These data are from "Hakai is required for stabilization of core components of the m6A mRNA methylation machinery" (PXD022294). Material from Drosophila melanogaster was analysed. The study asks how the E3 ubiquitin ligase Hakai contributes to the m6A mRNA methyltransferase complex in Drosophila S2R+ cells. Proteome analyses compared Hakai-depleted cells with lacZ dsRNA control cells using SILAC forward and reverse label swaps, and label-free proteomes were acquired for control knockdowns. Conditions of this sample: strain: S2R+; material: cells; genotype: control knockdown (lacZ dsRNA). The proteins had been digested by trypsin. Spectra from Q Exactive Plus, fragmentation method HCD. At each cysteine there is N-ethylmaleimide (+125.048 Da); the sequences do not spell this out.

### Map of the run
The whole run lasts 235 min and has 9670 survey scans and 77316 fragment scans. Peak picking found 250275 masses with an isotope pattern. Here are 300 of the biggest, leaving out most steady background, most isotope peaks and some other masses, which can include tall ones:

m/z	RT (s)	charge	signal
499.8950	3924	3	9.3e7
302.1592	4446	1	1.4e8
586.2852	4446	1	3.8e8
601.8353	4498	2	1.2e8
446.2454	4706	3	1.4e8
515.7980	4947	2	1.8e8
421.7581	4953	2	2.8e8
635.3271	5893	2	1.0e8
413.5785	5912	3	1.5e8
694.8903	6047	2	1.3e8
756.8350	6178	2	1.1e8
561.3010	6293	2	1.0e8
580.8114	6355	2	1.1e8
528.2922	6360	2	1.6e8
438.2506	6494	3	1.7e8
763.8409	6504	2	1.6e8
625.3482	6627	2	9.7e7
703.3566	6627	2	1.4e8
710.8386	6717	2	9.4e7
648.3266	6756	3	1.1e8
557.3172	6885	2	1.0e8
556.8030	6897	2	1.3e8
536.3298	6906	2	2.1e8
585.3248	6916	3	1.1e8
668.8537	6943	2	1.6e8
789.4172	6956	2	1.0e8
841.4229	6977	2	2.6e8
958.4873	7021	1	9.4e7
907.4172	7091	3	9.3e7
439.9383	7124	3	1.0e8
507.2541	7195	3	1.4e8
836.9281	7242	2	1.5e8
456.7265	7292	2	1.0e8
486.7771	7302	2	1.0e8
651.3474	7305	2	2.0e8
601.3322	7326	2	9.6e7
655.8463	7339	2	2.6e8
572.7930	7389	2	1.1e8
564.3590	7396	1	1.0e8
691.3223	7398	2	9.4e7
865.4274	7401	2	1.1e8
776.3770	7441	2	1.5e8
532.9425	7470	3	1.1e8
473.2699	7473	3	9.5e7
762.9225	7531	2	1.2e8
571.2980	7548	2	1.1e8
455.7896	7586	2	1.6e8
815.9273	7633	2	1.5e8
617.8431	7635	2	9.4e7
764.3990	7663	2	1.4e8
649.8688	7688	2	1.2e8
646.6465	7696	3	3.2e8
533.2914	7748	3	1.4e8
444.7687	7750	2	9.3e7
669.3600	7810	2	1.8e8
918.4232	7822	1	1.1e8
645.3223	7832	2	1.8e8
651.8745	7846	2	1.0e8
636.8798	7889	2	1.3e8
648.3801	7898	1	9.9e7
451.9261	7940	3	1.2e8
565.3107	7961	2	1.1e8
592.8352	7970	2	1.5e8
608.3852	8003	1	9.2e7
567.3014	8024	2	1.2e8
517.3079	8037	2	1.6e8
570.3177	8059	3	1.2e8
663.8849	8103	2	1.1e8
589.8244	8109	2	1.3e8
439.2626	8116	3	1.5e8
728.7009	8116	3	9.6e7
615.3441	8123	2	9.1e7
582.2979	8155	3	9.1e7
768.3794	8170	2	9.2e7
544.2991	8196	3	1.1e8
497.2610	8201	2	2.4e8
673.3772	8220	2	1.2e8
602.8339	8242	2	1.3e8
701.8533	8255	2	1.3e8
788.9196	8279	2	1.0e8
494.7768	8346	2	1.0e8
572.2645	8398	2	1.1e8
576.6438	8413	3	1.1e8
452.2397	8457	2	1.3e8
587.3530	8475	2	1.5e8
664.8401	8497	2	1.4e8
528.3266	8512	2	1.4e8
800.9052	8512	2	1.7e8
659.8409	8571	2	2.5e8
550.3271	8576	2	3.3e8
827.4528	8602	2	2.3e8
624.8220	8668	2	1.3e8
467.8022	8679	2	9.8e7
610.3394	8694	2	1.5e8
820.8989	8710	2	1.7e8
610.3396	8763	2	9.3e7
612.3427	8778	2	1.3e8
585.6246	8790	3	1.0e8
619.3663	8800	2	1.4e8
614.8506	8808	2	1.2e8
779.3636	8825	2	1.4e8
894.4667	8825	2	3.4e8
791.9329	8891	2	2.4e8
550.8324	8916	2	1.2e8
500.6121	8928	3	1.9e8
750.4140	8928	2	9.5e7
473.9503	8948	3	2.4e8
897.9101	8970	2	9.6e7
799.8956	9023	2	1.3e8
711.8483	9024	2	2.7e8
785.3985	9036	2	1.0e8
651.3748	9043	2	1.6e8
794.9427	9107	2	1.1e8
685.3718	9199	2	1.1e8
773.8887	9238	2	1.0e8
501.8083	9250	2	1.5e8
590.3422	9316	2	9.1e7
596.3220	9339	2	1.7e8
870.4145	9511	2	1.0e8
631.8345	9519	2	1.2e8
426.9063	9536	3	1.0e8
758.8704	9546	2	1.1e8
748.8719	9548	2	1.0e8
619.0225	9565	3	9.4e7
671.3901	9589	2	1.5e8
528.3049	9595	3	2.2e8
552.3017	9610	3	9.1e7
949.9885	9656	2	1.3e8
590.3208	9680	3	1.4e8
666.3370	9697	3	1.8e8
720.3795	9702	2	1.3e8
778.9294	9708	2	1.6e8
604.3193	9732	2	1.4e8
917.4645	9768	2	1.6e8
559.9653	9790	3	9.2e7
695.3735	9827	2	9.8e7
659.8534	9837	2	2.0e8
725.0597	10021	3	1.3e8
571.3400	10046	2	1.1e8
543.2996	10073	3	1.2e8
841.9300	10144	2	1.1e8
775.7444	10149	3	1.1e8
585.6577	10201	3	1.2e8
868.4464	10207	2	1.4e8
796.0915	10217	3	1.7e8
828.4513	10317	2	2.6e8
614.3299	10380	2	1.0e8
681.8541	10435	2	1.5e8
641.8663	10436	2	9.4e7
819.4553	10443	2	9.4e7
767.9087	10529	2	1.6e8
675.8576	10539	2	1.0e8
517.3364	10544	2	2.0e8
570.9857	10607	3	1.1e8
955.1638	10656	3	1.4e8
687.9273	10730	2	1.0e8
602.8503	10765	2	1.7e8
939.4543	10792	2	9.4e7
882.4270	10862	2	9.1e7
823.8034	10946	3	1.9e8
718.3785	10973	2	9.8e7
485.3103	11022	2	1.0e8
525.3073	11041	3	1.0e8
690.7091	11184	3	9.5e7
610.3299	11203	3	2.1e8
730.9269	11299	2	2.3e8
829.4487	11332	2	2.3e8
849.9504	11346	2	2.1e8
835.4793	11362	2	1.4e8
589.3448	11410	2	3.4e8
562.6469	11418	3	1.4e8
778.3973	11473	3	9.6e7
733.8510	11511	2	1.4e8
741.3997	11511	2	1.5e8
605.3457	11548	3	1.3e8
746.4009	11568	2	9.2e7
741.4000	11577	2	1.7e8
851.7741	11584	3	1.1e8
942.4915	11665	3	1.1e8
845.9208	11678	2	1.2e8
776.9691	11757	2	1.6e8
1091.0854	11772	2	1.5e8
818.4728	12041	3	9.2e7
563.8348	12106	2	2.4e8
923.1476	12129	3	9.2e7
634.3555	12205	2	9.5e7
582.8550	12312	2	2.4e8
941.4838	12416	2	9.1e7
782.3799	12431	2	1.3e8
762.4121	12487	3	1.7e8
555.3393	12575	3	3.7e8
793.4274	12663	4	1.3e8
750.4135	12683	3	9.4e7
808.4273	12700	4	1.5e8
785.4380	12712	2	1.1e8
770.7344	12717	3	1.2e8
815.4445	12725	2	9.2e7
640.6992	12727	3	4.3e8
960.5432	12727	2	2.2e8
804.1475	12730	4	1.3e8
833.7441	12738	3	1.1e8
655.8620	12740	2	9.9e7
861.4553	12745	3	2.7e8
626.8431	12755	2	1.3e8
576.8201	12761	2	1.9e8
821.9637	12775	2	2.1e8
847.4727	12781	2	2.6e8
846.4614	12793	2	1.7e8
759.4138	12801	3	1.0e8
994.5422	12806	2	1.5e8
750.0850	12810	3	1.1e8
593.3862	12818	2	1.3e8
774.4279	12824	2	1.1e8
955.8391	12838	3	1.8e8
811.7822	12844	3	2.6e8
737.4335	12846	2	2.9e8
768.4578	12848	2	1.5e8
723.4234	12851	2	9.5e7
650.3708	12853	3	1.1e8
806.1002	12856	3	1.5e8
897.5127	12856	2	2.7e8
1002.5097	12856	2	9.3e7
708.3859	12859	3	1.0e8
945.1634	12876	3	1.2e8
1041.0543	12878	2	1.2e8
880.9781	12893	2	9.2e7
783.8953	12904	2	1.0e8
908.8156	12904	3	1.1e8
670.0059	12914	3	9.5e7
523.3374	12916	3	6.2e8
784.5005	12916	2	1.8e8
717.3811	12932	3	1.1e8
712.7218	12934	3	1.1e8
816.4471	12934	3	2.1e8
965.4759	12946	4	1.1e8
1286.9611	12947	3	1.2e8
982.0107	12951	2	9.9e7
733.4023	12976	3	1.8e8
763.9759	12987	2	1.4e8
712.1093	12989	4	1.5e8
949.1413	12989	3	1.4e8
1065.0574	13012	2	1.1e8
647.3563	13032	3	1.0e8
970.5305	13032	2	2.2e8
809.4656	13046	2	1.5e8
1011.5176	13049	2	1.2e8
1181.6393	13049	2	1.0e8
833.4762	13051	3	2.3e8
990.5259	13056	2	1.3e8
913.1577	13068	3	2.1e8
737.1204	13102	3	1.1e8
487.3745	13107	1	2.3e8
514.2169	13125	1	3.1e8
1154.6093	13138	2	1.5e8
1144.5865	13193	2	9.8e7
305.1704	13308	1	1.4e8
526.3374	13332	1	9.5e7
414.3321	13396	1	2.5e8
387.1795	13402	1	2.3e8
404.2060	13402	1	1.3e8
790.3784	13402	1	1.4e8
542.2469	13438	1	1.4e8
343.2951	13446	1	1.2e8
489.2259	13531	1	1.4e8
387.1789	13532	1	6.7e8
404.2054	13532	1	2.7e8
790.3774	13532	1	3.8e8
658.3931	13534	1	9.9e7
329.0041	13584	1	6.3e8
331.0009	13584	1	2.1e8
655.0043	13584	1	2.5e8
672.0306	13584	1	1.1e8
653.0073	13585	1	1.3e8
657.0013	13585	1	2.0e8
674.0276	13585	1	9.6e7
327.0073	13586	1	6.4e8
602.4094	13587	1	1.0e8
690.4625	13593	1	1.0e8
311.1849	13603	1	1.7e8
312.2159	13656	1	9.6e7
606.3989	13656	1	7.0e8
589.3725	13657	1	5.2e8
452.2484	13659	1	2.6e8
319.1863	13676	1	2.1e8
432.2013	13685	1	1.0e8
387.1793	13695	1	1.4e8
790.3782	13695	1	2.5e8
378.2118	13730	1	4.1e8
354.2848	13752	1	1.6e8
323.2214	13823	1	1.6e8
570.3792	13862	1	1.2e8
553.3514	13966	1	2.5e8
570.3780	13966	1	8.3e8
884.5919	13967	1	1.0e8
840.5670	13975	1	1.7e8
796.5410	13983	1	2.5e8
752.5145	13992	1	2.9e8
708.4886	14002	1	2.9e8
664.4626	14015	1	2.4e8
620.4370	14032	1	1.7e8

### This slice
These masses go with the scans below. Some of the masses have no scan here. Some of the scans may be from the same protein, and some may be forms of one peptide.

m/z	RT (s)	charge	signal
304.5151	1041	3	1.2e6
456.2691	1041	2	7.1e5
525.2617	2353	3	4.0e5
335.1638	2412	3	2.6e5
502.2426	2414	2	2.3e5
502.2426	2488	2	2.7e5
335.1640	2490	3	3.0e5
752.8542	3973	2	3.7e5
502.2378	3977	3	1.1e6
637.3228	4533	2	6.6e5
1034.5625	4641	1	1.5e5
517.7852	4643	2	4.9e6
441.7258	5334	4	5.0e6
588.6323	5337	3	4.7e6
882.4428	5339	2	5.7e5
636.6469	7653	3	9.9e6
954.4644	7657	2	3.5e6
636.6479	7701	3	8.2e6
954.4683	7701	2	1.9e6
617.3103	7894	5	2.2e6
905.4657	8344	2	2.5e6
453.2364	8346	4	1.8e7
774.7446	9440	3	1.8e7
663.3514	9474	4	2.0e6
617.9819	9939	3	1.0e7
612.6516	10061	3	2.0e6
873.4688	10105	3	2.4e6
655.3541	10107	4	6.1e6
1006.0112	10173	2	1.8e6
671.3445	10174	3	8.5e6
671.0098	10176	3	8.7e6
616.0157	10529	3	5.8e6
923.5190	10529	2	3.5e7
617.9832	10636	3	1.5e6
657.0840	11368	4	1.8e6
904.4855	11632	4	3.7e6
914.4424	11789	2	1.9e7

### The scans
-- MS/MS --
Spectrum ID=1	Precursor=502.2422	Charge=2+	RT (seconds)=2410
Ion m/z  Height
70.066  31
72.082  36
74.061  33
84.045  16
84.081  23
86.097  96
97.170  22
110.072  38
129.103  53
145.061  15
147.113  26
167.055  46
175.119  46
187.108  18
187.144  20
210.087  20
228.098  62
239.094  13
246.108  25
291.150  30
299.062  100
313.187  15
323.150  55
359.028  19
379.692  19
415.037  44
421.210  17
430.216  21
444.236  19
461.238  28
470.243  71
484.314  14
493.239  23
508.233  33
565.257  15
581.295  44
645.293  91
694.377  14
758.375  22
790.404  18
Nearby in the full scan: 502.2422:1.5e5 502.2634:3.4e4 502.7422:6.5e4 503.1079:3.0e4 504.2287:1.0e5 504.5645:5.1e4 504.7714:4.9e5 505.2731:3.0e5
Best hit: GSTIHM[+15.9949]WR
ID confidence: 99%
From: Rabconnectin-3A (Rbcn-3A, Q9W425)
Fragment assignments:
ion	m/z
immonium T	74.061
immonium L/I	86.097
immonium H	110.072
b(2)	145.061
y(1)	175.119
b(3)-H2O	228.098
b(3)	246.108
y(4)-CH4SO^2	291.150
y(4)^2	323.150
y(5)^2	379.692
y(6)-H2O^2	421.210
y(6)^2	430.216
y(3)-CH4SO	444.236
prec-CH4SO^2	470.243
prec-H2O^2	493.239
y(3)	508.233
y(4)-CH4SO	581.295
y(4)	645.293
y(5)-CH4SO	694.377
y(5)	758.375

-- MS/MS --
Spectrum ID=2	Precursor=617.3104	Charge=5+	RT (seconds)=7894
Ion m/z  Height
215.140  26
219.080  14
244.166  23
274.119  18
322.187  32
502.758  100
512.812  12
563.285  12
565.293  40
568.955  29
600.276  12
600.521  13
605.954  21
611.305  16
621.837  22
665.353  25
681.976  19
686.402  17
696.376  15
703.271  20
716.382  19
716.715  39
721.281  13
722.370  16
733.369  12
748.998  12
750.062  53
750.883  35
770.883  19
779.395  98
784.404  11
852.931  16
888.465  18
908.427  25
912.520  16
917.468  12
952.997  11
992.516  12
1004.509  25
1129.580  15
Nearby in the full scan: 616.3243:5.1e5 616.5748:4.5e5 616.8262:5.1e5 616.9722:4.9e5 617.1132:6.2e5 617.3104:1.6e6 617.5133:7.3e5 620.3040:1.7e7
Best hit: M[+15.9949]SQGAETLTGAEHFGPQVEAPHISITTKK with an M+1 precursor
ID confidence: 50%
Could also be: M[+15.9949]SQGAETLTGAEHFGPQ[+0.9840]VEAPHISITTKK, probability 10%
From: Rabconnectin-3A (Rbcn-3A, Q9W425), if the peptide is right
Fragment assignments under the best match:
ion	m/z
y(9)^2	512.812
b(7)-H2O	703.271
y(20)^3	716.382
y(20)^3 iso1	716.715
b(7)	721.281
y(21)^3	750.062

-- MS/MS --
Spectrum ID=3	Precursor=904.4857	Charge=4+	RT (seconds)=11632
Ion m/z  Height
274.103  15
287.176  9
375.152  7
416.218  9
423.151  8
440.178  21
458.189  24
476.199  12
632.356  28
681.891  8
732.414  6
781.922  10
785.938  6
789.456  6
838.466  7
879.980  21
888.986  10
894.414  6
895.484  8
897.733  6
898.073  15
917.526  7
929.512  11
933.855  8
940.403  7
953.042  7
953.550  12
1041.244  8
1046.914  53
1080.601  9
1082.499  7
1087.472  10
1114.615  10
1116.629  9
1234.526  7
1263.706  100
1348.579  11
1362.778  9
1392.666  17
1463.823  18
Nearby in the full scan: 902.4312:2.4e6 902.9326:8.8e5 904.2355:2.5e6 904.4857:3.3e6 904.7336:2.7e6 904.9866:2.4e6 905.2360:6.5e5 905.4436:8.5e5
Best hit: SGETTPELAVNRQPSAAASGLLTVPSFSTLQSLRK with an M+1 precursor
ID confidence: 85%
From: Rabconnectin-3A (Rbcn-3A, Q9W425)
Fragment assignments:
ion	m/z
b(3)	274.103
b(4)	375.152
b(5)-H2O	458.189
b(5)	476.199
y(11)^2	632.356
y(12)^2	681.891
y(13)^2	732.414
y(17)^2	917.526
y(27)^3	933.855
y(18)^2	953.042
y(18)^2 iso1	953.550
y(30)^3	1046.914
y(31)^3	1080.601
b(11)-NH3	1082.499
y(11)	1263.706
y(12)	1362.778
y(13)	1463.823

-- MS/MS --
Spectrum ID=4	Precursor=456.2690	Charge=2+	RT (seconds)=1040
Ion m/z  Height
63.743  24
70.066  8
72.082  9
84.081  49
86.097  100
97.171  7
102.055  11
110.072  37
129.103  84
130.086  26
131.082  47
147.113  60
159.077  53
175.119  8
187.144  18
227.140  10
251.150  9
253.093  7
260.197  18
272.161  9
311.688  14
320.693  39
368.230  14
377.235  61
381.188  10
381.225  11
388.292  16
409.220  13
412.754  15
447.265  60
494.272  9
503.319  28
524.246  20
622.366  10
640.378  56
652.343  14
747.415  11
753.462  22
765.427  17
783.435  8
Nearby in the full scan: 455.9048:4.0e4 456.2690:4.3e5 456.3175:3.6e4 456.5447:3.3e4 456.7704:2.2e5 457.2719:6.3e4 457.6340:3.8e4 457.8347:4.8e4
Best hit: SALHDKLK
ID confidence: 99%
From: Rabconnectin-3A (Rbcn-3A, Q9W425)
Fragment assignments:
ion	m/z
immonium K-NH3	84.081
immonium L/I	86.097
immonium H	110.072
y(1)-H2O	129.103
y(1)-NH3	130.086
a(2)	131.082
y(1)	147.113
b(2)	159.077
LH internal	251.150
HD internal	253.093
y(2)	260.197
b(3)	272.161
y(5)-H2O^2	311.688
y(5)^2	320.693
y(6)-H2O^2	368.230
y(6)^2	377.235
HDK internal	381.188
a(4)	381.225
y(3)	388.292
b(4)	409.220
y(7)^2	412.754
prec-H2O^2	447.265
LHDK internal	494.272
y(4)	503.319
b(5)	524.246
y(5)-H2O	622.366
y(5)	640.378
b(6)	652.343
b(7)-H2O	747.415
y(6)	753.462
b(7)	765.427

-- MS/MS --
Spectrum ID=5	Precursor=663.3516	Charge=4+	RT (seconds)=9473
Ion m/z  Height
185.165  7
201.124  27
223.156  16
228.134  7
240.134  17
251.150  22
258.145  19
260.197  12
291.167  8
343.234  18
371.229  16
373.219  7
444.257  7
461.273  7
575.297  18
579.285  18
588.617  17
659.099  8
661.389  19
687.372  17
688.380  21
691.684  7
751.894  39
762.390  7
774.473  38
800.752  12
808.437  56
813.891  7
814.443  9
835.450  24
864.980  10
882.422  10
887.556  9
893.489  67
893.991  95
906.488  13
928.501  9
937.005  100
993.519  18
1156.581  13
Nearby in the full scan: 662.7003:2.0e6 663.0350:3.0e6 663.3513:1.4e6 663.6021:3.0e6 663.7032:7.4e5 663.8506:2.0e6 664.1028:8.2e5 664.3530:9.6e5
Best hit: HLVQLDW[+31.9898]VSKEDGSHILTVAVGSK
ID confidence: 35%
From: Rabconnectin-3A (Rbcn-3A, Q9W425), if the peptide is right
Fragment assignments:
ion	m/z
a(2)	223.156
AVG internal	228.134
b(2)	251.150
y(3)	291.167
TVAV internal	371.229
y(5)	461.273
b(15)^3	588.617
prec-NH3^4	659.099
y(7)	661.389
b(6)-H2O	688.380
y(8)	774.473
y(22)^3	800.752
b(14)^2	813.891
y(16)^2	814.443
b(15)^2	882.422
y(9)	887.556

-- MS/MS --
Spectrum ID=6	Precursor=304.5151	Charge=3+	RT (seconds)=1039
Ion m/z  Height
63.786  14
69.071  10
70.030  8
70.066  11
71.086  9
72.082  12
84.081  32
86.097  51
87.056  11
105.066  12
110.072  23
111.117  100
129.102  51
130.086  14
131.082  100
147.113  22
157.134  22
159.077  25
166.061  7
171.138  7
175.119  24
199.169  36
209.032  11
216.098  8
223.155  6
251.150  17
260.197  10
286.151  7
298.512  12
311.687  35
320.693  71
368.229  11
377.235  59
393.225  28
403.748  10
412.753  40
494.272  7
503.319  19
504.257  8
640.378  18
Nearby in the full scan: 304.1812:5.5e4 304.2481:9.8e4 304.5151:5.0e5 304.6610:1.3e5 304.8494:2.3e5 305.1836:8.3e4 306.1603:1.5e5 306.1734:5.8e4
The same neutral mass as scan 4, in a different charge state and at about the same time. Recurring here: scan 4's b(2), y(1), y(2), y(4), y(5), y(5)^2, y(6)^2 and y(7)^2.
Best hit: SALHDKLK
ID confidence: 99%
From: Rabconnectin-3A (Rbcn-3A, Q9W425)
Fragment assignments:
ion	m/z
immonium K-NH3	84.081
immonium L/I	86.097
immonium H	110.072
y(1)-H2O	129.102
y(1)-NH3	130.086
a(2)	131.082
y(1)	147.113
b(2)	159.077
LH-CO internal	223.155
LH internal	251.150
y(2)	260.197
prec-H2O^3	298.512
y(5)-H2O^2	311.687
y(5)^2	320.693
y(6)-H2O^2	368.229
y(6)^2	377.235
y(7)-H2O^2	403.748
y(7)^2	412.753
LHDK internal	494.272
y(4)	503.319
y(5)	640.378

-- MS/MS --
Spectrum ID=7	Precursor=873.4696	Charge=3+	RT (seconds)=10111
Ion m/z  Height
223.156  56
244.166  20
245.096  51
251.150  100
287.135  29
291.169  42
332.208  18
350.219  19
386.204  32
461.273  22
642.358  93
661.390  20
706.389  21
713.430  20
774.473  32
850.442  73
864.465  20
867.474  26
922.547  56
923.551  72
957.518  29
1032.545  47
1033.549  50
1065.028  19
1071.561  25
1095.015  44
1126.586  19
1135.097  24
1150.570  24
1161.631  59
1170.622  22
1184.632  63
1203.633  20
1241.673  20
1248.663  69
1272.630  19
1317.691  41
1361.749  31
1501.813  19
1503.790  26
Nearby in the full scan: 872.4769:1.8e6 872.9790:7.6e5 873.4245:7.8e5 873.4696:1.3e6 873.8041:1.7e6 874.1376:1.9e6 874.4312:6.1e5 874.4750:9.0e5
Best hit: HLVQLDWVSKEDGSHILTVAVGSK
ID confidence: 90%
From: Rabconnectin-3A (Rbcn-3A, Q9W425)
Fragment assignments:
ion	m/z
a(2)	223.156
b(2)	251.150
y(3)	291.169
b(3)-H2O	332.208
b(3)	350.219
y(5)	461.273
y(13)^2	642.358
y(7)	661.390
b(6)	706.389
y(8)	774.473
prec-H2O^3	867.474
y(21)-NH3^2	1126.586
y(21)^2	1135.097
y(22)^2	1184.632
b(11)-H2O	1317.691
Probable second peptide in the scan: TGQVISPTMTAASTLLR (2+, m/z 873.97): b(3) 287.135, b(4) 386.204, y(11) 1161.631, y(12) 1248.663, y(13) 1361.749

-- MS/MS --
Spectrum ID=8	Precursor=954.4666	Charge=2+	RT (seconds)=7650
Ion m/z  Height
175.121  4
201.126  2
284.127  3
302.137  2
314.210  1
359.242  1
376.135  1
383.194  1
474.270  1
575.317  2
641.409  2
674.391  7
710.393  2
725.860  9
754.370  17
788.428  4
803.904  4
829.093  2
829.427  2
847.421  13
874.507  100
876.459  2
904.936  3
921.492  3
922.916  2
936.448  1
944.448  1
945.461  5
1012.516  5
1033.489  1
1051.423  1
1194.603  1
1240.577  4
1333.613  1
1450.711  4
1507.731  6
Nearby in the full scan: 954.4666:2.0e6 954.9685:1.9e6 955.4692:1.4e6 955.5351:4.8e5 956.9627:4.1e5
Best hit: VDSVGPLCHSGGVSELAR
ID confidence: 99%
From: Rabconnectin-3A (Rbcn-3A, Q9W425)
Fragment assignments:
ion	m/z
y(1)	175.121
b(3)-H2O	284.127
b(3)	302.137
y(3)	359.242
b(4)-H2O	383.194
y(5)	575.317
y(6)	674.391
y(13)^2	725.860
y(14)^2	754.370
y(8)	788.428
y(15)^2	803.904
y(16)^2	847.421
y(17)^2	904.936
prec-H2O^2	945.461
y(10)	1012.516
b(9)	1033.489
y(11)	1240.577
b(13)	1333.613
y(13)	1450.711
y(14)	1507.731

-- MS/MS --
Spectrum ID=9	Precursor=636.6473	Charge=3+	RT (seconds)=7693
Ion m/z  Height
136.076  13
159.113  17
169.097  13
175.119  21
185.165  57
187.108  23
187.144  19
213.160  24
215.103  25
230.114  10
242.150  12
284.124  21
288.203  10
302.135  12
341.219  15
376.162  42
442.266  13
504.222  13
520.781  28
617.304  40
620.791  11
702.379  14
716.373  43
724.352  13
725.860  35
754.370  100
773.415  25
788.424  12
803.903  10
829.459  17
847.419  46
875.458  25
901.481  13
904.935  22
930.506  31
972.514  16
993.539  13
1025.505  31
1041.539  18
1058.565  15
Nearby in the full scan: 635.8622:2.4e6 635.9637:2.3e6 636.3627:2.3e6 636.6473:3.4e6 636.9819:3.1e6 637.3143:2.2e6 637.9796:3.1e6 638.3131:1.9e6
The same neutral mass as scan 8, at another charge. The peaks in common include scan 8's b(3), y(1), y(8), y(13)^2, y(14)^2, y(15)^2, y(16)^2 and y(17)^2.
Best hit: VDSVGPLCHSGGVSELAR
ID confidence: 99%
From: Rabconnectin-3A (Rbcn-3A, Q9W425)
Fragment assignments:
ion	m/z
y(1)	175.119
a(2)	187.108
b(2)	215.103
b(3)-H2O	284.124
b(3)	302.135
y(11)^2	620.791
y(13)^2	725.860
y(14)^2	754.370
y(8)	788.424
y(15)^2	803.903
y(16)^2	847.419
y(9)	875.458
y(17)^2	904.935

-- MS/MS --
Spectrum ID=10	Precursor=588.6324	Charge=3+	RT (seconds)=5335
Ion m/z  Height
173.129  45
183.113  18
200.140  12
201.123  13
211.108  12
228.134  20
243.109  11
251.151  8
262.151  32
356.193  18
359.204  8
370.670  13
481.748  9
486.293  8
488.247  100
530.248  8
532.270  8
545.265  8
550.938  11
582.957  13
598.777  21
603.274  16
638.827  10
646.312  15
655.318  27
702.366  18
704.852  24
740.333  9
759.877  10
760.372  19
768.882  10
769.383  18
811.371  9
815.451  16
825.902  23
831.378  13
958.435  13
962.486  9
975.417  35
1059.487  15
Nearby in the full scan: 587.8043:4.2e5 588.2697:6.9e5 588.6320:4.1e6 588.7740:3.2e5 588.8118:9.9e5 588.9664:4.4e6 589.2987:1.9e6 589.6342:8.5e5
Best hit: LNQVLHTFAHDPESR
ID confidence: 99%
From: Rabconnectin-3A (Rbcn-3A, Q9W425)
Fragment assignments:
ion	m/z
a(2)	200.140
b(2)-NH3	211.108
b(2)	228.134
NQ internal	243.109
LH internal	251.151
y(2)	262.151
b(3)	356.193
y(6)^2	370.670
y(4)	488.247
y(9)^2	530.248
y(14)^3	550.938
prec-NH3^3	582.957
y(10)^2	598.777
y(5)	603.274
b(11)^2	638.827
y(11)-H2O^2	646.312
y(11)^2	655.318
y(12)^2	704.852
y(6)	740.333
y(13)-H2O^2	759.877
y(13)-NH3^2	760.372
y(13)^2	768.882
y(13)^2 iso1	769.383
y(7)	811.371
y(14)^2	825.902
y(8)	958.435
y(9)	1059.487
Probable second peptide in the scan: ITM[+15.9949]ISEPLEK (2+, m/z 588.81): y(4) 486.293, y(6) 702.366, y(7) 815.451, y(8) 962.486

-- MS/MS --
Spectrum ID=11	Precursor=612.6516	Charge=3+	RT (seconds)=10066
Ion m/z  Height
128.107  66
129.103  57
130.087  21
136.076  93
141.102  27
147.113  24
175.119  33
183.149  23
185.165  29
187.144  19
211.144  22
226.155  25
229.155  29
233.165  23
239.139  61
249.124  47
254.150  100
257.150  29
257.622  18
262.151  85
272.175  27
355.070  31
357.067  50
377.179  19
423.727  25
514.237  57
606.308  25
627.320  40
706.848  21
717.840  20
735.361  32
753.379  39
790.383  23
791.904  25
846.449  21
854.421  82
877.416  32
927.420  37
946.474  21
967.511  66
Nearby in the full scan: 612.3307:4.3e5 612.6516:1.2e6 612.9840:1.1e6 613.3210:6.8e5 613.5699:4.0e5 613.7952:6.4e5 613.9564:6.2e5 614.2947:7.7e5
Best hit: [+26.0157]-INIGHGIDLSYLHDSR
ID confidence: 80%
From: Rabconnectin-3A (Rbcn-3A, Q9W425), if the peptide is right
Fragment assignments:
ion	m/z
immonium Y	136.076
y(1)	175.119
a(2)	226.155
b(2)	254.150
y(4)^2	257.622
y(2)	262.151
y(3)	377.179
b(8)^2	423.727
y(4)	514.237
y(5)	627.320
y(12)^2	706.848
y(13)^2	735.361
y(6)	790.383
y(14)^2	791.904
b(8)	846.449
y(7)	877.416

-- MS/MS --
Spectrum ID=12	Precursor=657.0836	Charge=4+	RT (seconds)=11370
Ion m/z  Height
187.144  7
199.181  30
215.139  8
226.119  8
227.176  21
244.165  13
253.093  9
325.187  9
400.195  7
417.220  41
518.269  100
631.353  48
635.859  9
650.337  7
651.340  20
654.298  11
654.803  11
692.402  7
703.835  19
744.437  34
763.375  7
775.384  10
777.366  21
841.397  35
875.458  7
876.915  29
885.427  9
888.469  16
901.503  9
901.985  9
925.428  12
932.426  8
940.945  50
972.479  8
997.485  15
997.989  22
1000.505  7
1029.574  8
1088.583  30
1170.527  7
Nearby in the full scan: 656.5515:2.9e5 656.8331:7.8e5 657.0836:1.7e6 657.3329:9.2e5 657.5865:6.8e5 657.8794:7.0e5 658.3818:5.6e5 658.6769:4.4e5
Best hit: HDWQNTQFLHVFQAQLITGGQR with an M+1 precursor
ID confidence: 99%
From: Rabconnectin-3A (Rbcn-3A, Q9W425)
Fragment assignments:
ion	m/z
IT-CO internal	187.144
LI-CO internal	199.181
IT internal	215.139
LI internal	227.176
b(2)	253.093
y(4)-NH3	400.195
y(4)	417.220
y(5)	518.269
y(6)	631.353
b(10)^2	654.298
b(10)^2 iso1	654.803
b(11)^2	703.835
y(7)	744.437
b(12)^2	777.366
b(13)^2	841.397
b(14)^2	876.915
b(15)-NH3^2	932.426
b(15)^2	940.945
b(16)^2	997.485
b(16)^2 iso1	997.989
b(9)	1170.527

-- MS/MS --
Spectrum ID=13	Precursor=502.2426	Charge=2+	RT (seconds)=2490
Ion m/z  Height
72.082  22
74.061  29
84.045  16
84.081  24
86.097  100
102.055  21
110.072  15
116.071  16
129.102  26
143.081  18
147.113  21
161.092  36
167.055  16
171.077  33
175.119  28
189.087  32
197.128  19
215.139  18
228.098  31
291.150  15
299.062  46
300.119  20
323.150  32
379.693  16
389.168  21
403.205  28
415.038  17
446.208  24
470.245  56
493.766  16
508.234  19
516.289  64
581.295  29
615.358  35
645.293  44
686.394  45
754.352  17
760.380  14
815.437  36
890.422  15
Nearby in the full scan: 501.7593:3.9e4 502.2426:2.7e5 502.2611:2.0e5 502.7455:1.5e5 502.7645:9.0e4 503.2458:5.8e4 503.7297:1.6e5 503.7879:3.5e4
Same precursor as scan 1. Recurring here: that scan's y(1), y(3), y(4), y(4)^2 and y(5)^2.
Best hit: GSTIHM[+15.9949]WR
ID confidence: 99%
From: Rabconnectin-3A (Rbcn-3A, Q9W425)
Fragment assignments:
ion	m/z
immonium T	74.061
immonium L/I	86.097
immonium H	110.072
y(1)	175.119
b(3)-H2O	228.098
y(4)-CH4SO^2	291.150
y(4)^2	323.150
y(5)^2	379.693
prec-CH4SO^2	470.245
y(3)	508.234
y(4)-CH4SO	581.295
y(4)	645.293
Probable second peptide in the scan: STEAVLNNR (2+, m/z 502.26): b(2) 189.087, b(4) 389.168, y(3) 403.205, y(4) 516.289, y(5) 615.358, y(6) 686.394, y(7) 815.437

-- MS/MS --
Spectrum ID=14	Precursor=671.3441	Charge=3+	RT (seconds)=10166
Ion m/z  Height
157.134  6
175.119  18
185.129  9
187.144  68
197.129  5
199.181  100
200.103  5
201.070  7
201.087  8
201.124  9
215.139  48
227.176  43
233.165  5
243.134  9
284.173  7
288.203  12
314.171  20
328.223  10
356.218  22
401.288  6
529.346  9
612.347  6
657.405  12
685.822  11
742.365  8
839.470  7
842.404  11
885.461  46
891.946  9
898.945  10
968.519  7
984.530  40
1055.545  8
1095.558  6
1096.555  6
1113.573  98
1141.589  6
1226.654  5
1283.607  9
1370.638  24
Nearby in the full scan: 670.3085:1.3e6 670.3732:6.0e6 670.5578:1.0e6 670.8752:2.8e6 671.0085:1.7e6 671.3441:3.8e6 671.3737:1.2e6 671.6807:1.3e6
Best hit: TLLAEISCSENLNTLHK with an M+1 precursor
ID confidence: 99%
From: Rabconnectin-3A (Rbcn-3A, Q9W425)
Fragment assignments:
ion	m/z
a(2)	187.144
b(2)-H2O	197.129
b(2)	215.139
y(2)	284.173
LAE internal	314.171
b(3)	328.223
y(5)	612.347
y(11)^2	685.822
y(12)^2	742.365
y(7)	839.470
y(14)^2	842.404
y(15)^2	898.945
y(8)	968.519
y(9)	1055.545
y(10)	1283.607
y(11)	1370.638

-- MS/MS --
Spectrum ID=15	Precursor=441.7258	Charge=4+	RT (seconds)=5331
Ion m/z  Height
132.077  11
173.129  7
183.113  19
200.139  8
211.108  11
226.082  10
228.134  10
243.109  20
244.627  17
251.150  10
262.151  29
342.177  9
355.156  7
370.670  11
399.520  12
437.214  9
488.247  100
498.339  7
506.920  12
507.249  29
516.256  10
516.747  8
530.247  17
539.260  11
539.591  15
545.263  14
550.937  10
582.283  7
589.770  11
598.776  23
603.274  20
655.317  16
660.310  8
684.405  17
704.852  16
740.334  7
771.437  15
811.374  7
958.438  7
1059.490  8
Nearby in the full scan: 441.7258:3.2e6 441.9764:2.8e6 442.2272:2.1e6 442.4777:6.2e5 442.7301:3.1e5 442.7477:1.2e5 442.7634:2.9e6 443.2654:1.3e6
Same neutral mass as scan 10, in a different charge state and at about the same time. Shared peaks include that scan's y(7), y(8), y(9), y(9)^2, y(10)^2, y(11)^2, y(12)^2 and y(14)^3.
Best hit: LNQVLHTFAHDPESR
ID confidence: 99%
From: Rabconnectin-3A (Rbcn-3A, Q9W425)
Fragment assignments:
ion	m/z
a(2)	200.139
b(2)-NH3	211.108
b(2)	228.134
NQ internal	243.109
y(4)^2	244.627
LH internal	251.150
y(2)	262.151
NQV internal	342.177
y(6)^2	370.670
y(10)^3	399.520
y(11)^3	437.214
y(4)	488.247
y(9)^2	530.247
y(14)^3	550.937
y(10)-H2O^2	589.770
y(10)^2	598.776
y(5)	603.274
y(11)^2	655.317
y(12)^2	704.852
y(6)	740.334
y(7)	811.374
y(8)	958.438
y(9)	1059.490

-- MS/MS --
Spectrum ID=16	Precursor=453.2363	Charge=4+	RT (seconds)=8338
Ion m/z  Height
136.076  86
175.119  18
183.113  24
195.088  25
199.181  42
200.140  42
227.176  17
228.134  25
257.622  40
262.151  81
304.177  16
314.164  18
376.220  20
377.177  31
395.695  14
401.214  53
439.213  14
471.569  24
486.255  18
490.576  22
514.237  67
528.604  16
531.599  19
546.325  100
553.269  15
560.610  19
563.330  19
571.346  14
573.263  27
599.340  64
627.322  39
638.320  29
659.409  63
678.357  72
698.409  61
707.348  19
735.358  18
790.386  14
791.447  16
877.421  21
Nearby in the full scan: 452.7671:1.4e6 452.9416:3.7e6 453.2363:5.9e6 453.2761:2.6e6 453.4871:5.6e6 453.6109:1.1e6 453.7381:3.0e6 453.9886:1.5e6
Best hit: INIGHGIDLSYLHDSR
ID confidence: 99%
From: Rabconnectin-3A (Rbcn-3A, Q9W425)
Fragment assignments:
ion	m/z
immonium Y	136.076
y(1)	175.119
GH internal	195.088
a(2)	200.140
b(2)	228.134
y(4)^2	257.622
y(2)	262.151
y(5)^2	314.164
y(3)	377.177
y(6)^2	395.695
y(7)^2	439.213
y(12)^3	471.569
y(13)^3	490.576
y(4)	514.237
y(9)^2	553.269
y(5)	627.322
y(11)^2	638.320
y(13)^2	735.358
y(6)	790.386
y(7)	877.421

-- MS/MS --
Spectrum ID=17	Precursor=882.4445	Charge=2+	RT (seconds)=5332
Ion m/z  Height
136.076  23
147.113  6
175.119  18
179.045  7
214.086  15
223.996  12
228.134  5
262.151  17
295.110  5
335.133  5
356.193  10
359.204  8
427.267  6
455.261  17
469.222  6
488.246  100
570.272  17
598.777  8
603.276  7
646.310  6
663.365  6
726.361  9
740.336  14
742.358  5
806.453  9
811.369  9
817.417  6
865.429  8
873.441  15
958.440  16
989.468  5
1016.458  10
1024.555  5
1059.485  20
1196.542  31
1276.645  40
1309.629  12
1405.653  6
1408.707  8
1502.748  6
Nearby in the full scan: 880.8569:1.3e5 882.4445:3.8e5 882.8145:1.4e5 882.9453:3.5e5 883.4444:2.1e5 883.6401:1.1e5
Same neutral mass as scan 15, at another charge and at about the same time. Shared peaks include scan 15's y(2), y(4), y(5), y(6), y(7), y(8), y(9) and y(10)^2.
Best hit: LNQVLHTFAHDPESR
ID confidence: 99%
From: Rabconnectin-3A (Rbcn-3A, Q9W425)
Fragment assignments:
ion	m/z
y(1)	175.119
b(2)	228.134
y(2)	262.151
b(3)	356.193
a(4)	427.267
b(4)	455.261
y(4)	488.246
y(10)^2	598.777
y(5)	603.276
y(11)-H2O^2	646.310
y(6)	740.336
b(7)	806.453
y(7)	811.369
prec-H2O^2	873.441
y(8)	958.440
b(9)	1024.555
y(9)	1059.485
y(10)	1196.542
b(11)	1276.645
y(11)	1309.629
y(12)	1408.707
b(13)	1502.748

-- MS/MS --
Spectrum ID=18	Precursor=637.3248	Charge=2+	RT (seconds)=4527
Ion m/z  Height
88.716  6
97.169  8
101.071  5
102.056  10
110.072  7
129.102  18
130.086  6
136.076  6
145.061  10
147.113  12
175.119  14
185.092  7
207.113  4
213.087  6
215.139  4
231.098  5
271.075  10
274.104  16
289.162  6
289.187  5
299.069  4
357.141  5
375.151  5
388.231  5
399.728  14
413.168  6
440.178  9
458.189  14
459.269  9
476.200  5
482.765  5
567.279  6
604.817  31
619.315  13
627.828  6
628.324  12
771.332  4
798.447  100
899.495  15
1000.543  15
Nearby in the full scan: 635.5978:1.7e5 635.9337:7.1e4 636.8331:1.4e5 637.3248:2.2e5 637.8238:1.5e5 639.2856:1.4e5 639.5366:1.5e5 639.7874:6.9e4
Best hit: SGETTPELAVNR
ID confidence: 99%
From: Rabconnectin-3A (Rbcn-3A, Q9W425)
Fragment assignments:
ion	m/z
immonium E	102.056
b(2)	145.061
y(1)	175.119
ET-H2O internal	213.087
ET internal	231.098
b(3)	274.104
y(2)	289.162
b(4)-H2O	357.141
b(4)	375.151
y(3)	388.231
y(7)^2	399.728
b(5)-H2O	458.189
y(4)	459.269
b(5)	476.200
prec-H2O^2	628.324
y(7)	798.447
y(8)	899.495
y(9)	1000.543

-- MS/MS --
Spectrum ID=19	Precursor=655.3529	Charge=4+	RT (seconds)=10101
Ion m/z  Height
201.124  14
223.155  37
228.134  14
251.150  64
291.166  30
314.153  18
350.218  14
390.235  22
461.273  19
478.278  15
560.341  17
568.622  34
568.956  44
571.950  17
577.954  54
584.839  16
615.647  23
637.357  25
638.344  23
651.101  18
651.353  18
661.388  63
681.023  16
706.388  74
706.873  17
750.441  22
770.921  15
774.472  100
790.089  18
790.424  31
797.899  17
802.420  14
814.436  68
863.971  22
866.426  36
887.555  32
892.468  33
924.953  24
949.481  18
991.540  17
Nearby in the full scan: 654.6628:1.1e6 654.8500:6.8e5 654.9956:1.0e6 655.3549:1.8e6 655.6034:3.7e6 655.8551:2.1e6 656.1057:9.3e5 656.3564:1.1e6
Same neutral mass as scan 7, at another charge and at about the same time. The peaks in common include that scan's b(2), b(3), b(6), y(3), y(5), y(7) and y(8).
Best hit: HLVQLDWVSKEDGSHILTVAVGSK
ID confidence: 99%
From: Rabconnectin-3A (Rbcn-3A, Q9W425)
Fragment assignments:
ion	m/z
TV internal	201.124
a(2)	223.155
VQ internal	228.134
b(2)	251.150
y(3)	291.166
b(3)	350.218
y(4)	390.235
y(5)	461.273
b(4)	478.278
y(6)	560.341
b(15)^3	577.954
y(12)^2	584.839
b(16)^3	615.647
y(18)^3	638.344
prec-NH3^4	651.101
prec-NH3^4 iso1	651.353
y(7)	661.388
b(6)	706.388
y(14)^2	706.873
y(15)^2	770.921
y(8)	774.472
y(22)^3	790.089
y(22)^3 iso1	790.424
b(14)^2	797.899
y(16)^2	814.436
y(17)^2	863.971
b(15)^2	866.426
y(9)	887.555
b(7)	892.468
b(8)	991.540

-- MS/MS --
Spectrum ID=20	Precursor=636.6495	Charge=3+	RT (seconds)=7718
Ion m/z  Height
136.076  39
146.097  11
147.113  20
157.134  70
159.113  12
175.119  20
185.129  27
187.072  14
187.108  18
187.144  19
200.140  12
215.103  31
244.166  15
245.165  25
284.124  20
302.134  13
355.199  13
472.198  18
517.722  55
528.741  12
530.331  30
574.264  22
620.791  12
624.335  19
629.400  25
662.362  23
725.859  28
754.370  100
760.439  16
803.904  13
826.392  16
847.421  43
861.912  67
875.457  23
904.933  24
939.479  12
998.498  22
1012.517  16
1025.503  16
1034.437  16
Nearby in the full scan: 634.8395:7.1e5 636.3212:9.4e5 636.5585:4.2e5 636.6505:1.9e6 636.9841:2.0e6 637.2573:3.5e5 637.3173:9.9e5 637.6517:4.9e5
The same precursor as scan 9 and at about the same time. The peaks in common include scan 9's y(1), y(9), y(11)^2, y(13)^2, y(14)^2, y(15)^2, y(16)^2 and y(17)^2.
Best hit: VDSVGPLCHSGGVSELAR
ID confidence: 99%
From: Rabconnectin-3A (Rbcn-3A, Q9W425)
Fragment assignments:
ion	m/z
y(1)	175.119
a(2)	187.108
b(2)	215.103
b(3)-H2O	284.124
b(3)	302.134
y(11)^2	620.791
y(13)^2	725.859
y(14)^2	754.370
y(15)^2	803.904
y(16)^2	847.421
y(9)	875.457
y(17)^2	904.933
y(10)	1012.517

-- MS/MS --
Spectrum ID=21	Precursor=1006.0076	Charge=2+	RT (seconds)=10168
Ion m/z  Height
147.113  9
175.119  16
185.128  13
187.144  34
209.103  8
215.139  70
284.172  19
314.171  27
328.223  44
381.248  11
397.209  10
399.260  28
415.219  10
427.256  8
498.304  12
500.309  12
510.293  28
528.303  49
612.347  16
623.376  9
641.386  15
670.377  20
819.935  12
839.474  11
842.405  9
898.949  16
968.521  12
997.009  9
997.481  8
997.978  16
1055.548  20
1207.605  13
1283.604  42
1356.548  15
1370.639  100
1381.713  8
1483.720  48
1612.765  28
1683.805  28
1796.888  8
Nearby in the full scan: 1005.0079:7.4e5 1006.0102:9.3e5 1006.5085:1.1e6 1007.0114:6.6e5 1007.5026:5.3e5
Best hit: TLLAEISCSENLNTLHK
ID confidence: 99%
From: Rabconnectin-3A (Rbcn-3A, Q9W425)
Fragment assignments:
ion	m/z
y(1)	147.113
LA internal	185.128
a(2)	187.144
b(2)	215.139
y(2)	284.172
LAE internal	314.171
b(3)	328.223
b(4)-H2O	381.248
b(4)	399.260
LLAE internal	427.256
y(4)	498.304
a(5)	500.309
b(5)-H2O	510.293
b(5)	528.303
y(5)	612.347
b(6)-H2O	623.376
b(6)	641.386
y(7)	839.474
y(14)^2	842.405
y(15)^2	898.949
y(8)	968.521
prec-H2O^2	997.009
y(9)	1055.548
y(10)	1283.604
y(11)	1370.639
y(12)	1483.720
y(13)	1612.765
y(14)	1683.805
y(15)	1796.888

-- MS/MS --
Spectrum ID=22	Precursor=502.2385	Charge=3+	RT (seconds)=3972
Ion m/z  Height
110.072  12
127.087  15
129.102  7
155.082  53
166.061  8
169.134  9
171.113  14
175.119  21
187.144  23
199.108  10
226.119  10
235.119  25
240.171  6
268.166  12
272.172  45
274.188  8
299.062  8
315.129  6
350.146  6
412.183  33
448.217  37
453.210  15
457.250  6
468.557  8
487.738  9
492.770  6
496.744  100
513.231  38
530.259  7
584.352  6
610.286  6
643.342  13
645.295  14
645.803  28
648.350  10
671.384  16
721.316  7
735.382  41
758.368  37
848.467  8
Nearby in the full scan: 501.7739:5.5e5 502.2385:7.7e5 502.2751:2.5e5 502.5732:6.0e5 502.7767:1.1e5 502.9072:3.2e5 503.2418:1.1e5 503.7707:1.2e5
Best hit: TPQADPHDLEEPR
ID confidence: 99%
From: Rabconnectin-3A (Rbcn-3A, Q9W425)
Fragment assignments:
ion	m/z
immonium H	110.072
a(2)	171.113
y(1)	175.119
b(2)	199.108
PQ internal	226.119
PH internal	235.119
y(2)	272.172
QAD internal	315.129
DPH internal	350.146
PQAD internal	412.183
y(7)^2	448.217
y(12)^3	468.557
y(8)-H2O^2	487.738
y(8)^2	496.744
b(5)	513.231
y(4)	530.259
b(6)	610.286
y(5)	643.342
y(11)-NH3^2	645.295
PHDLEE internal	721.316
y(6)	758.368

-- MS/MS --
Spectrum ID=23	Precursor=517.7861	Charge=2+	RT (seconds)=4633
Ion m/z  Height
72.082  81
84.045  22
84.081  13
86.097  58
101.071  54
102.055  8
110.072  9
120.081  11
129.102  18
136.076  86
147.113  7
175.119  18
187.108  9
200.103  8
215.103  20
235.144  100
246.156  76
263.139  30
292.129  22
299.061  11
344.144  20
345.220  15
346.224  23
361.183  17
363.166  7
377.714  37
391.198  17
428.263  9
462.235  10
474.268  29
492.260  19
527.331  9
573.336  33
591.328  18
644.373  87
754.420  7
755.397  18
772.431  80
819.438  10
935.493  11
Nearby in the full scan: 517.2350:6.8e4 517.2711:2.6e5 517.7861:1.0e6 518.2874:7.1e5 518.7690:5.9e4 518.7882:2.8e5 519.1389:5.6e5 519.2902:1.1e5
Best hit: VYQAVIDAR
ID confidence: 99%
From: Rabconnectin-3A (Rbcn-3A, Q9W425)
Fragment assignments:
ion	m/z
immonium V	72.082
immonium Q-NH3	84.045
immonium L/I	86.097
immonium Q	101.071
immonium Y	136.076
y(1)	175.119
QA internal	200.103
a(2)	235.144
y(2)	246.156
b(2)	263.139
YQ internal	292.129
y(3)	361.183
YQA internal	363.166
y(7)-H2O^2	377.714
b(3)	391.198
b(4)	462.235
y(4)	474.268
y(5)	573.336
y(6)	644.373
y(7)-H2O	754.420
y(7)	772.431
y(8)	935.493

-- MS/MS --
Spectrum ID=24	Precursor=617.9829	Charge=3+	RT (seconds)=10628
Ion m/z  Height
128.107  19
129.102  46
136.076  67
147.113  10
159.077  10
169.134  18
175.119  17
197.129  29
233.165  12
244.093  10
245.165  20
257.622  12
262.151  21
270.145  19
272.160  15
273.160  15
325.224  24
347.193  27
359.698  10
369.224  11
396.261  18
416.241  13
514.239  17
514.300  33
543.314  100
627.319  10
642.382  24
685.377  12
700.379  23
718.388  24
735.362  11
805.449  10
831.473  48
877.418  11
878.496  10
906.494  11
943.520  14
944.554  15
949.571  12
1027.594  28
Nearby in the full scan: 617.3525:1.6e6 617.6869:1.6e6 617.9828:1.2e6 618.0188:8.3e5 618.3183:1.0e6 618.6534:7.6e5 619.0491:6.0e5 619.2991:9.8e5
Best hit: [+42.0106]-INIGHGIDLSYLHDSR
ID confidence: 40%
From: Rabconnectin-3A (Rbcn-3A, Q9W425), if the peptide is right
Fragment assignments:
ion	m/z
a(1)	128.107
immonium Y	136.076
y(1)	175.119
y(4)^2	257.622
y(2)	262.151
b(2)	270.145
y(4)	514.239
y(5)	627.319
y(13)^2	735.362
y(7)	877.418

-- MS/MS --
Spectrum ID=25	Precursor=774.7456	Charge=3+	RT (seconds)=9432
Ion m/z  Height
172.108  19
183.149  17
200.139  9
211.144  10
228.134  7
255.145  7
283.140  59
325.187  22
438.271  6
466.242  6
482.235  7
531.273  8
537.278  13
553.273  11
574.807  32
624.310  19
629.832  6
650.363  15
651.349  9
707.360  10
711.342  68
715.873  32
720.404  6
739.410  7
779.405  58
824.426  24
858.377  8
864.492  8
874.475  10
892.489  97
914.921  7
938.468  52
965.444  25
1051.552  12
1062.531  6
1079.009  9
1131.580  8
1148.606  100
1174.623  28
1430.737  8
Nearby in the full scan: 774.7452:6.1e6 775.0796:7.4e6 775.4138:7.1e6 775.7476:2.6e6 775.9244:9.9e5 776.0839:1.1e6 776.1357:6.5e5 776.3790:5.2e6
Best hit: IQHSAIEIPGQPLNISAAYSGR
ID confidence: 99%
From: Rabconnectin-3A (Rbcn-3A, Q9W425)
Fragment assignments:
ion	m/z
IP-CO internal	183.149
LN-CO internal	200.139
IP internal	211.144
LN internal	228.134
PGQ internal	283.140
PLN internal	325.187
PLNI internal	438.271
b(4)	466.242
y(4)	482.235
b(5)	537.278
y(5)	553.273
y(11)^2	574.807
y(6)	624.310
y(12)-H2O^2	629.832
b(6)	650.363
y(14)-NH3^2	707.360
y(7)	711.342
y(14)^2	715.873
b(7)	779.405
y(8)	824.426
a(8)	864.492
b(8)-H2O	874.475
b(8)	892.489
y(9)	938.468
y(10)	1051.552
y(11)-NH3	1131.580
y(11)	1148.606
b(11)	1174.623
y(14)	1430.737

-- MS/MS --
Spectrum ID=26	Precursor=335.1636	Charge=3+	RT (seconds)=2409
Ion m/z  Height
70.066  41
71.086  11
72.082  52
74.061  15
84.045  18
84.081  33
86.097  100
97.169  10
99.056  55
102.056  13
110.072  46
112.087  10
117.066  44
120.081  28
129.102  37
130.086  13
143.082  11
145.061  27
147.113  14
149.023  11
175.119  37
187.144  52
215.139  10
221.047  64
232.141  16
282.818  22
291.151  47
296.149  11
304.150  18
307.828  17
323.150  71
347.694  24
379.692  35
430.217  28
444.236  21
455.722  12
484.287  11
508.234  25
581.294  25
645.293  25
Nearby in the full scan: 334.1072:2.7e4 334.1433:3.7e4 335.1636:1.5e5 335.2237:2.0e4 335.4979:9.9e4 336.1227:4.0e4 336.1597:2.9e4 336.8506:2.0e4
The same neutral mass as scan 1, in a different charge state and at about the same time. The peaks in common include that scan's b(2), y(1), y(3), y(4), y(4)^2, y(5)^2 and y(6)^2.
Best hit: GSTIHM[+15.9949]WR
ID confidence: 98%
From: Rabconnectin-3A (Rbcn-3A, Q9W425)
Fragment assignments:
ion	m/z
immonium T	74.061
immonium L/I	86.097
immonium H	110.072
immonium R-NH3	112.087
a(2)	117.066
b(2)	145.061
y(1)	175.119
y(4)-CH4SO^2	291.151
y(4)^2	323.150
y(5)-CH4SO^2	347.694
y(5)^2	379.692
y(6)^2	430.217
y(3)-CH4SO	444.236
y(3)	508.234
y(4)-CH4SO	581.294
y(4)	645.293

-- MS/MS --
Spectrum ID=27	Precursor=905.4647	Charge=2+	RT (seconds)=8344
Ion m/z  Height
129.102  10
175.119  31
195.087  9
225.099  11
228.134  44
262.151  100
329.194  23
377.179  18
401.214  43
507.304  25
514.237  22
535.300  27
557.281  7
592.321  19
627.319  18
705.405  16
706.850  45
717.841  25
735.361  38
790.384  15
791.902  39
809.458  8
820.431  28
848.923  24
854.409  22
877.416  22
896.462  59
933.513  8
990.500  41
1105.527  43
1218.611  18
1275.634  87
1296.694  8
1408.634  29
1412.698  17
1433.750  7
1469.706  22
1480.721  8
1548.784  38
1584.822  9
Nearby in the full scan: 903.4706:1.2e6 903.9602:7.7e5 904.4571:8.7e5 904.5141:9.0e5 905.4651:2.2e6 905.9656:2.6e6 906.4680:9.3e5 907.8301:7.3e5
The same neutral mass as scan 16, in a different charge state and at about the same time. Shared peaks include that scan's y(1), y(2), y(3), y(4), y(5), y(6), y(7) and y(13)^2.
Best hit: INIGHGIDLSYLHDSR
ID confidence: 99%
From: Rabconnectin-3A (Rbcn-3A, Q9W425)
Fragment assignments:
ion	m/z
y(1)	175.119
GH internal	195.087
b(2)	228.134
y(2)	262.151
y(3)	377.179
a(5)	507.304
y(4)	514.237
b(5)	535.300
b(6)	592.321
y(5)	627.319
b(7)	705.405
y(12)^2	706.850
y(13)^2	735.361
y(6)	790.384
y(14)^2	791.902
b(8)	820.431
y(15)^2	848.923
y(7)	877.416
prec-H2O^2	896.462
b(9)	933.513
y(8)	990.500
y(9)	1105.527
y(10)	1218.611
y(11)	1275.634
b(12)	1296.694
y(12)	1412.698
b(13)	1433.750
y(13)	1469.706
b(14)	1548.784

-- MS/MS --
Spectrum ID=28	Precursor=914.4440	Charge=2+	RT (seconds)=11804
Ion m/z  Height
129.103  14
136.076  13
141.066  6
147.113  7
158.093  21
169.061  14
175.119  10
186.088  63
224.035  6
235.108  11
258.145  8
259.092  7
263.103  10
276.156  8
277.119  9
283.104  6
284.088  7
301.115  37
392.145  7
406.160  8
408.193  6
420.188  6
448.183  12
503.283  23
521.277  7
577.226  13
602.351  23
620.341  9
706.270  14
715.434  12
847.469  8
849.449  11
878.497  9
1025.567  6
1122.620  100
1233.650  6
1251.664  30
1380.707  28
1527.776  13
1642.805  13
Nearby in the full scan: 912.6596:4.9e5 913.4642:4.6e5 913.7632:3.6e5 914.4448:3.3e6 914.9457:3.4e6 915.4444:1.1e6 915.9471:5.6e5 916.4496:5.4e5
Best hit: NADFEEPFYIVNIEK
ID confidence: 99%
From: Rabconnectin-3A (Rbcn-3A, Q9W425)
Fragment assignments:
ion	m/z
y(1)-H2O	129.103
immonium Y	136.076
y(1)	147.113
a(2)	158.093
b(2)-NH3	169.061
b(2)	186.088
DF-CO internal	235.108
y(2)-H2O	258.145
EE internal	259.092
DF internal	263.103
y(2)	276.156
FE internal	277.119
b(3)-H2O	283.104
b(3)-NH3	284.088
b(3)	301.115
DFE internal	392.145
FEE internal	406.160
PFY internal	408.193
a(4)	420.188
b(4)	448.183
y(4)	503.283
PFYI internal	521.277
b(5)	577.226
y(5)	602.351
PFYIV internal	620.341
b(6)	706.270
y(6)	715.434
y(7)	878.497
y(8)	1025.567
y(9)	1122.620
y(10)-H2O	1233.650
y(10)	1251.664
y(11)	1380.707
y(12)	1527.776
y(13)	1642.805

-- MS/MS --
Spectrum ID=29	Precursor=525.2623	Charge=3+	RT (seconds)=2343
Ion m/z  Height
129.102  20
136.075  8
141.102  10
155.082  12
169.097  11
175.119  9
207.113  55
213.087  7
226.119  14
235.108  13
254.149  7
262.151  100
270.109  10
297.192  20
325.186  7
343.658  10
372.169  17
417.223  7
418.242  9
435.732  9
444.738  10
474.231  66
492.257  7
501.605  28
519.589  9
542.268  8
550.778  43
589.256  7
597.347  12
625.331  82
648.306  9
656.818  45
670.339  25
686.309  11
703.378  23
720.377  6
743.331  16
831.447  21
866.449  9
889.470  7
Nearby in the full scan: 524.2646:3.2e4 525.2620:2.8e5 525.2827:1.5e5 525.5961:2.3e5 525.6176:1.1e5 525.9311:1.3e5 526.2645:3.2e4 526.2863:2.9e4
Best hit: SFTRPNKGPDPDSR
ID confidence: 99%
From: Rabconnectin-3A (Rbcn-3A, Q9W425)
Fragment assignments:
ion	m/z
GP internal	155.082
y(1)	175.119
a(2)	207.113
PD internal	213.087
b(2)	235.108
y(2)	262.151
GPD internal	270.109
y(6)^2	343.658
y(7)^2	372.169
b(8)-H2O^2	435.732
b(8)^2	444.738
y(4)	474.231
b(4)	492.257
prec-NH3^3	519.589
b(10)-NH3^2	542.268
b(10)^2	550.778
y(5)	589.256
b(12)-NH3^2	648.306
b(12)^2	656.818
y(12)^2	670.339
y(6)	686.309
y(7)	743.331
b(7)	831.447

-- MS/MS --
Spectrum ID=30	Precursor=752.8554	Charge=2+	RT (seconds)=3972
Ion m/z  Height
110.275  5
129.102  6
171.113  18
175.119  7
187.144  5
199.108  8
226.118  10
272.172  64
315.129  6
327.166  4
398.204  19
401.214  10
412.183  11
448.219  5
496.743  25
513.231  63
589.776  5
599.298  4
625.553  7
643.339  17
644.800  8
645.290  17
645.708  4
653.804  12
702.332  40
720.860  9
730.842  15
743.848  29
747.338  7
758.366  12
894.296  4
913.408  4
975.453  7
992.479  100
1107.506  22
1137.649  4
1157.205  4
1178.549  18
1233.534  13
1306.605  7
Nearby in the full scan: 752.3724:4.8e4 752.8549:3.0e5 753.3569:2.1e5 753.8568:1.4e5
Same neutral mass as scan 22, in a different charge state and at about the same time. Recurring here: scan 22's b(2), b(5), y(1), y(2), y(5), y(6), y(7)^2 and y(8)^2.
Best hit: TPQADPHDLEEPR
ID confidence: 99%
From: Rabconnectin-3A (Rbcn-3A, Q9W425)
Fragment assignments:
ion	m/z
a(2)	171.113
y(1)	175.119
b(2)	199.108
PQ internal	226.118
y(2)	272.172
QAD internal	315.129
b(3)	327.166
b(4)	398.204
y(3)	401.214
PQAD internal	412.183
y(7)^2	448.219
y(8)^2	496.743
b(5)	513.231
y(10)^2	589.776
y(5)	643.339
y(11)-H2O^2	644.800
y(11)-NH3^2	645.290
y(11)^2	653.804
y(12)^2	702.332
prec-H2O^2	743.848
b(7)	747.338
y(6)	758.366
b(9)	975.453
y(8)	992.479
y(9)	1107.506
y(10)	1178.549
b(11)	1233.534
y(11)	1306.605

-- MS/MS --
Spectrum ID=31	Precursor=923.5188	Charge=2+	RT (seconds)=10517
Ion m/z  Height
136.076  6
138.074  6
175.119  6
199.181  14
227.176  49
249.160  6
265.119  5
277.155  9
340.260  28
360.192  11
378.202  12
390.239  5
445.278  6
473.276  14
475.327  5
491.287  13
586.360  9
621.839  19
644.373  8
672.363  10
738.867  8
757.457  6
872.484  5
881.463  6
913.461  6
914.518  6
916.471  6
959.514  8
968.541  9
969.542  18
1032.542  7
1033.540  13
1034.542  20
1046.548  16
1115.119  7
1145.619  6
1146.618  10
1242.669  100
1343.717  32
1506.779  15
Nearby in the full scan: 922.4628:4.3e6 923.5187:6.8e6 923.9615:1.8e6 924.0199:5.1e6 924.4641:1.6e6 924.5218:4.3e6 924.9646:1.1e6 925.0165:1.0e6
Best hit: ILLYTPVSSDIAQANIK
ID confidence: 99%
From: Rabconnectin-3A (Rbcn-3A, Q9W425)
Fragment assignments:
ion	m/z
immonium Y	136.076
a(2)	199.181
b(2)	227.176
LY-CO internal	249.160
YT internal	265.119
LY internal	277.155
b(3)	340.260
LYT-H2O internal	360.192
LYT internal	378.202
LLY internal	390.239
y(4)	445.278
LLYT internal	491.287
b(5)-H2O	586.360
y(12)^2	621.839
y(6)	644.373
y(13)^2	672.363
y(7)	757.457
y(8)	872.484
prec-H2O^2	914.518
y(9)	959.514
y(10)	1046.548
y(11)	1145.619
y(12)	1242.669
y(13)	1343.717
y(14)	1506.779

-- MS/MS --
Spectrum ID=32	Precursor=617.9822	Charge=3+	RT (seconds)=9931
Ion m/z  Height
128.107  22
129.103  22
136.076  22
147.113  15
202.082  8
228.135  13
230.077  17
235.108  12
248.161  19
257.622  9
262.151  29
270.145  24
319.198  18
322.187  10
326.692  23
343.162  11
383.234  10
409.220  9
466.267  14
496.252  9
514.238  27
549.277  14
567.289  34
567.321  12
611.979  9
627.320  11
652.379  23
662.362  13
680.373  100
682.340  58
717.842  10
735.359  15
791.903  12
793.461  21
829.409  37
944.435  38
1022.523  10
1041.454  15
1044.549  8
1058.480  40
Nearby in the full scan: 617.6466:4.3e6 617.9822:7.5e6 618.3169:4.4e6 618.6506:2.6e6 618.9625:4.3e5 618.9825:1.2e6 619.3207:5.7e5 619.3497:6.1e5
Best hit: [+42.0106]-INIGHGIDLSYLHDSR
ID confidence: 35%
From: Rabconnectin-3A (Rbcn-3A, Q9W425), if the peptide is right
Fragment assignments:
ion	m/z
a(1)	128.107
immonium Y	136.076
y(4)^2	257.622
y(2)	262.151
b(2)	270.145
b(3)	383.234
y(4)	514.238
prec-H2O^3	611.979
y(5)	627.320
y(13)^2	735.359
y(14)^2	791.903
b(10)-H2O	1044.549

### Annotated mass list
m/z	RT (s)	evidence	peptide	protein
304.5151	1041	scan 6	SALHDKLK	Rbcn-3A
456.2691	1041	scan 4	SALHDKLK	Rbcn-3A
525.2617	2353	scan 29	SFTRPNKGPDPDSR	Rbcn-3A
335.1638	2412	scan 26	GSTIHM[+15.9949]WR	Rbcn-3A
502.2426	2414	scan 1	GSTIHM[+15.9949]WR	Rbcn-3A
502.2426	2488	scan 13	GSTIHM[+15.9949]WR	Rbcn-3A
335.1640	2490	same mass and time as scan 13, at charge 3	GSTIHM[+15.9949]WR	Rbcn-3A
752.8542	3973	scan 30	TPQADPHDLEEPR	Rbcn-3A
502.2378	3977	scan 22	TPQADPHDLEEPR	Rbcn-3A
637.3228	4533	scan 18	SGETTPELAVNR	Rbcn-3A
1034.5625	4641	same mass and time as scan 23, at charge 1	VYQAVIDAR	Rbcn-3A
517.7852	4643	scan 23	VYQAVIDAR	Rbcn-3A
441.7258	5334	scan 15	LNQVLHTFAHDPESR	Rbcn-3A
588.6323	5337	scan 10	LNQVLHTFAHDPESR	Rbcn-3A
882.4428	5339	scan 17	LNQVLHTFAHDPESR	Rbcn-3A
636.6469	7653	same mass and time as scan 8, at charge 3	VDSVGPLCHSGGVSELAR	Rbcn-3A
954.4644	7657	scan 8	VDSVGPLCHSGGVSELAR	Rbcn-3A
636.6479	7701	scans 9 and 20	VDSVGPLCHSGGVSELAR	Rbcn-3A
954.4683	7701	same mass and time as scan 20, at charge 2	VDSVGPLCHSGGVSELAR	Rbcn-3A
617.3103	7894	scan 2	M[+15.9949]SQGAETLTGAEHFGPQVEAPHISITTKK with an M+1 precursor (uncertain)	Rbcn-3A, if the peptide is right
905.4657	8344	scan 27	INIGHGIDLSYLHDSR	Rbcn-3A
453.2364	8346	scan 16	INIGHGIDLSYLHDSR	Rbcn-3A
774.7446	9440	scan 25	IQHSAIEIPGQPLNISAAYSGR	Rbcn-3A
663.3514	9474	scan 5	HLVQLDW[+31.9898]VSKEDGSHILTVAVGSK (only a guess)	Rbcn-3A, if the peptide is right
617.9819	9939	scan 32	[+42.0106]-INIGHGIDLSYLHDSR (only a guess)	Rbcn-3A, if the peptide is right
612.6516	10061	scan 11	[+26.0157]-INIGHGIDLSYLHDSR (uncertain)	Rbcn-3A, if the peptide is right
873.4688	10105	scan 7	HLVQLDWVSKEDGSHILTVAVGSK	Rbcn-3A
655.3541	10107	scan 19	HLVQLDWVSKEDGSHILTVAVGSK	Rbcn-3A
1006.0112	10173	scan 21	TLLAEISCSENLNTLHK	Rbcn-3A
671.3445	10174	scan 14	TLLAEISCSENLNTLHK with an M+1 precursor	Rbcn-3A
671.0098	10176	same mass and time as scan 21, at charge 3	TLLAEISCSENLNTLHK	Rbcn-3A
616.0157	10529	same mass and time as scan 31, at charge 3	ILLYTPVSSDIAQANIK	Rbcn-3A
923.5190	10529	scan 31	ILLYTPVSSDIAQANIK	Rbcn-3A
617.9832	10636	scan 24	[+42.0106]-INIGHGIDLSYLHDSR (only a guess)	Rbcn-3A, if the peptide is right
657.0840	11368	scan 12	HDWQNTQFLHVFQAQLITGGQR with an M+1 precursor	Rbcn-3A
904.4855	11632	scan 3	SGETTPELAVNRQPSAAASGLLTVPSFSTLQSLRK with an M+1 precursor	Rbcn-3A
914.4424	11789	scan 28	NADFEEPFYIVNIEK	Rbcn-3A

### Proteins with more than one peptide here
- Scans 1, 3, 4, 6, 7, 8, 9, 10, 12, 13, 14, 15, 16, 17, 18, 19, 20, 21, 22, 23, 25, 26, 27, 28, 29, 30 and 31: 16 peptides of Rabconnectin-3A (Rbcn-3A, Q9W425). These scans cover residues 877-894, 939-964, 984-991, 1015-1049, 1067-1081, 1085-1092, 1242-1263, 1273-1286, 1321-1336, 1344-1358, 1362-1396 and 1411-1451 of its 3426 residues. Scans 2, 5, 11, 24 and 32 may belong here too.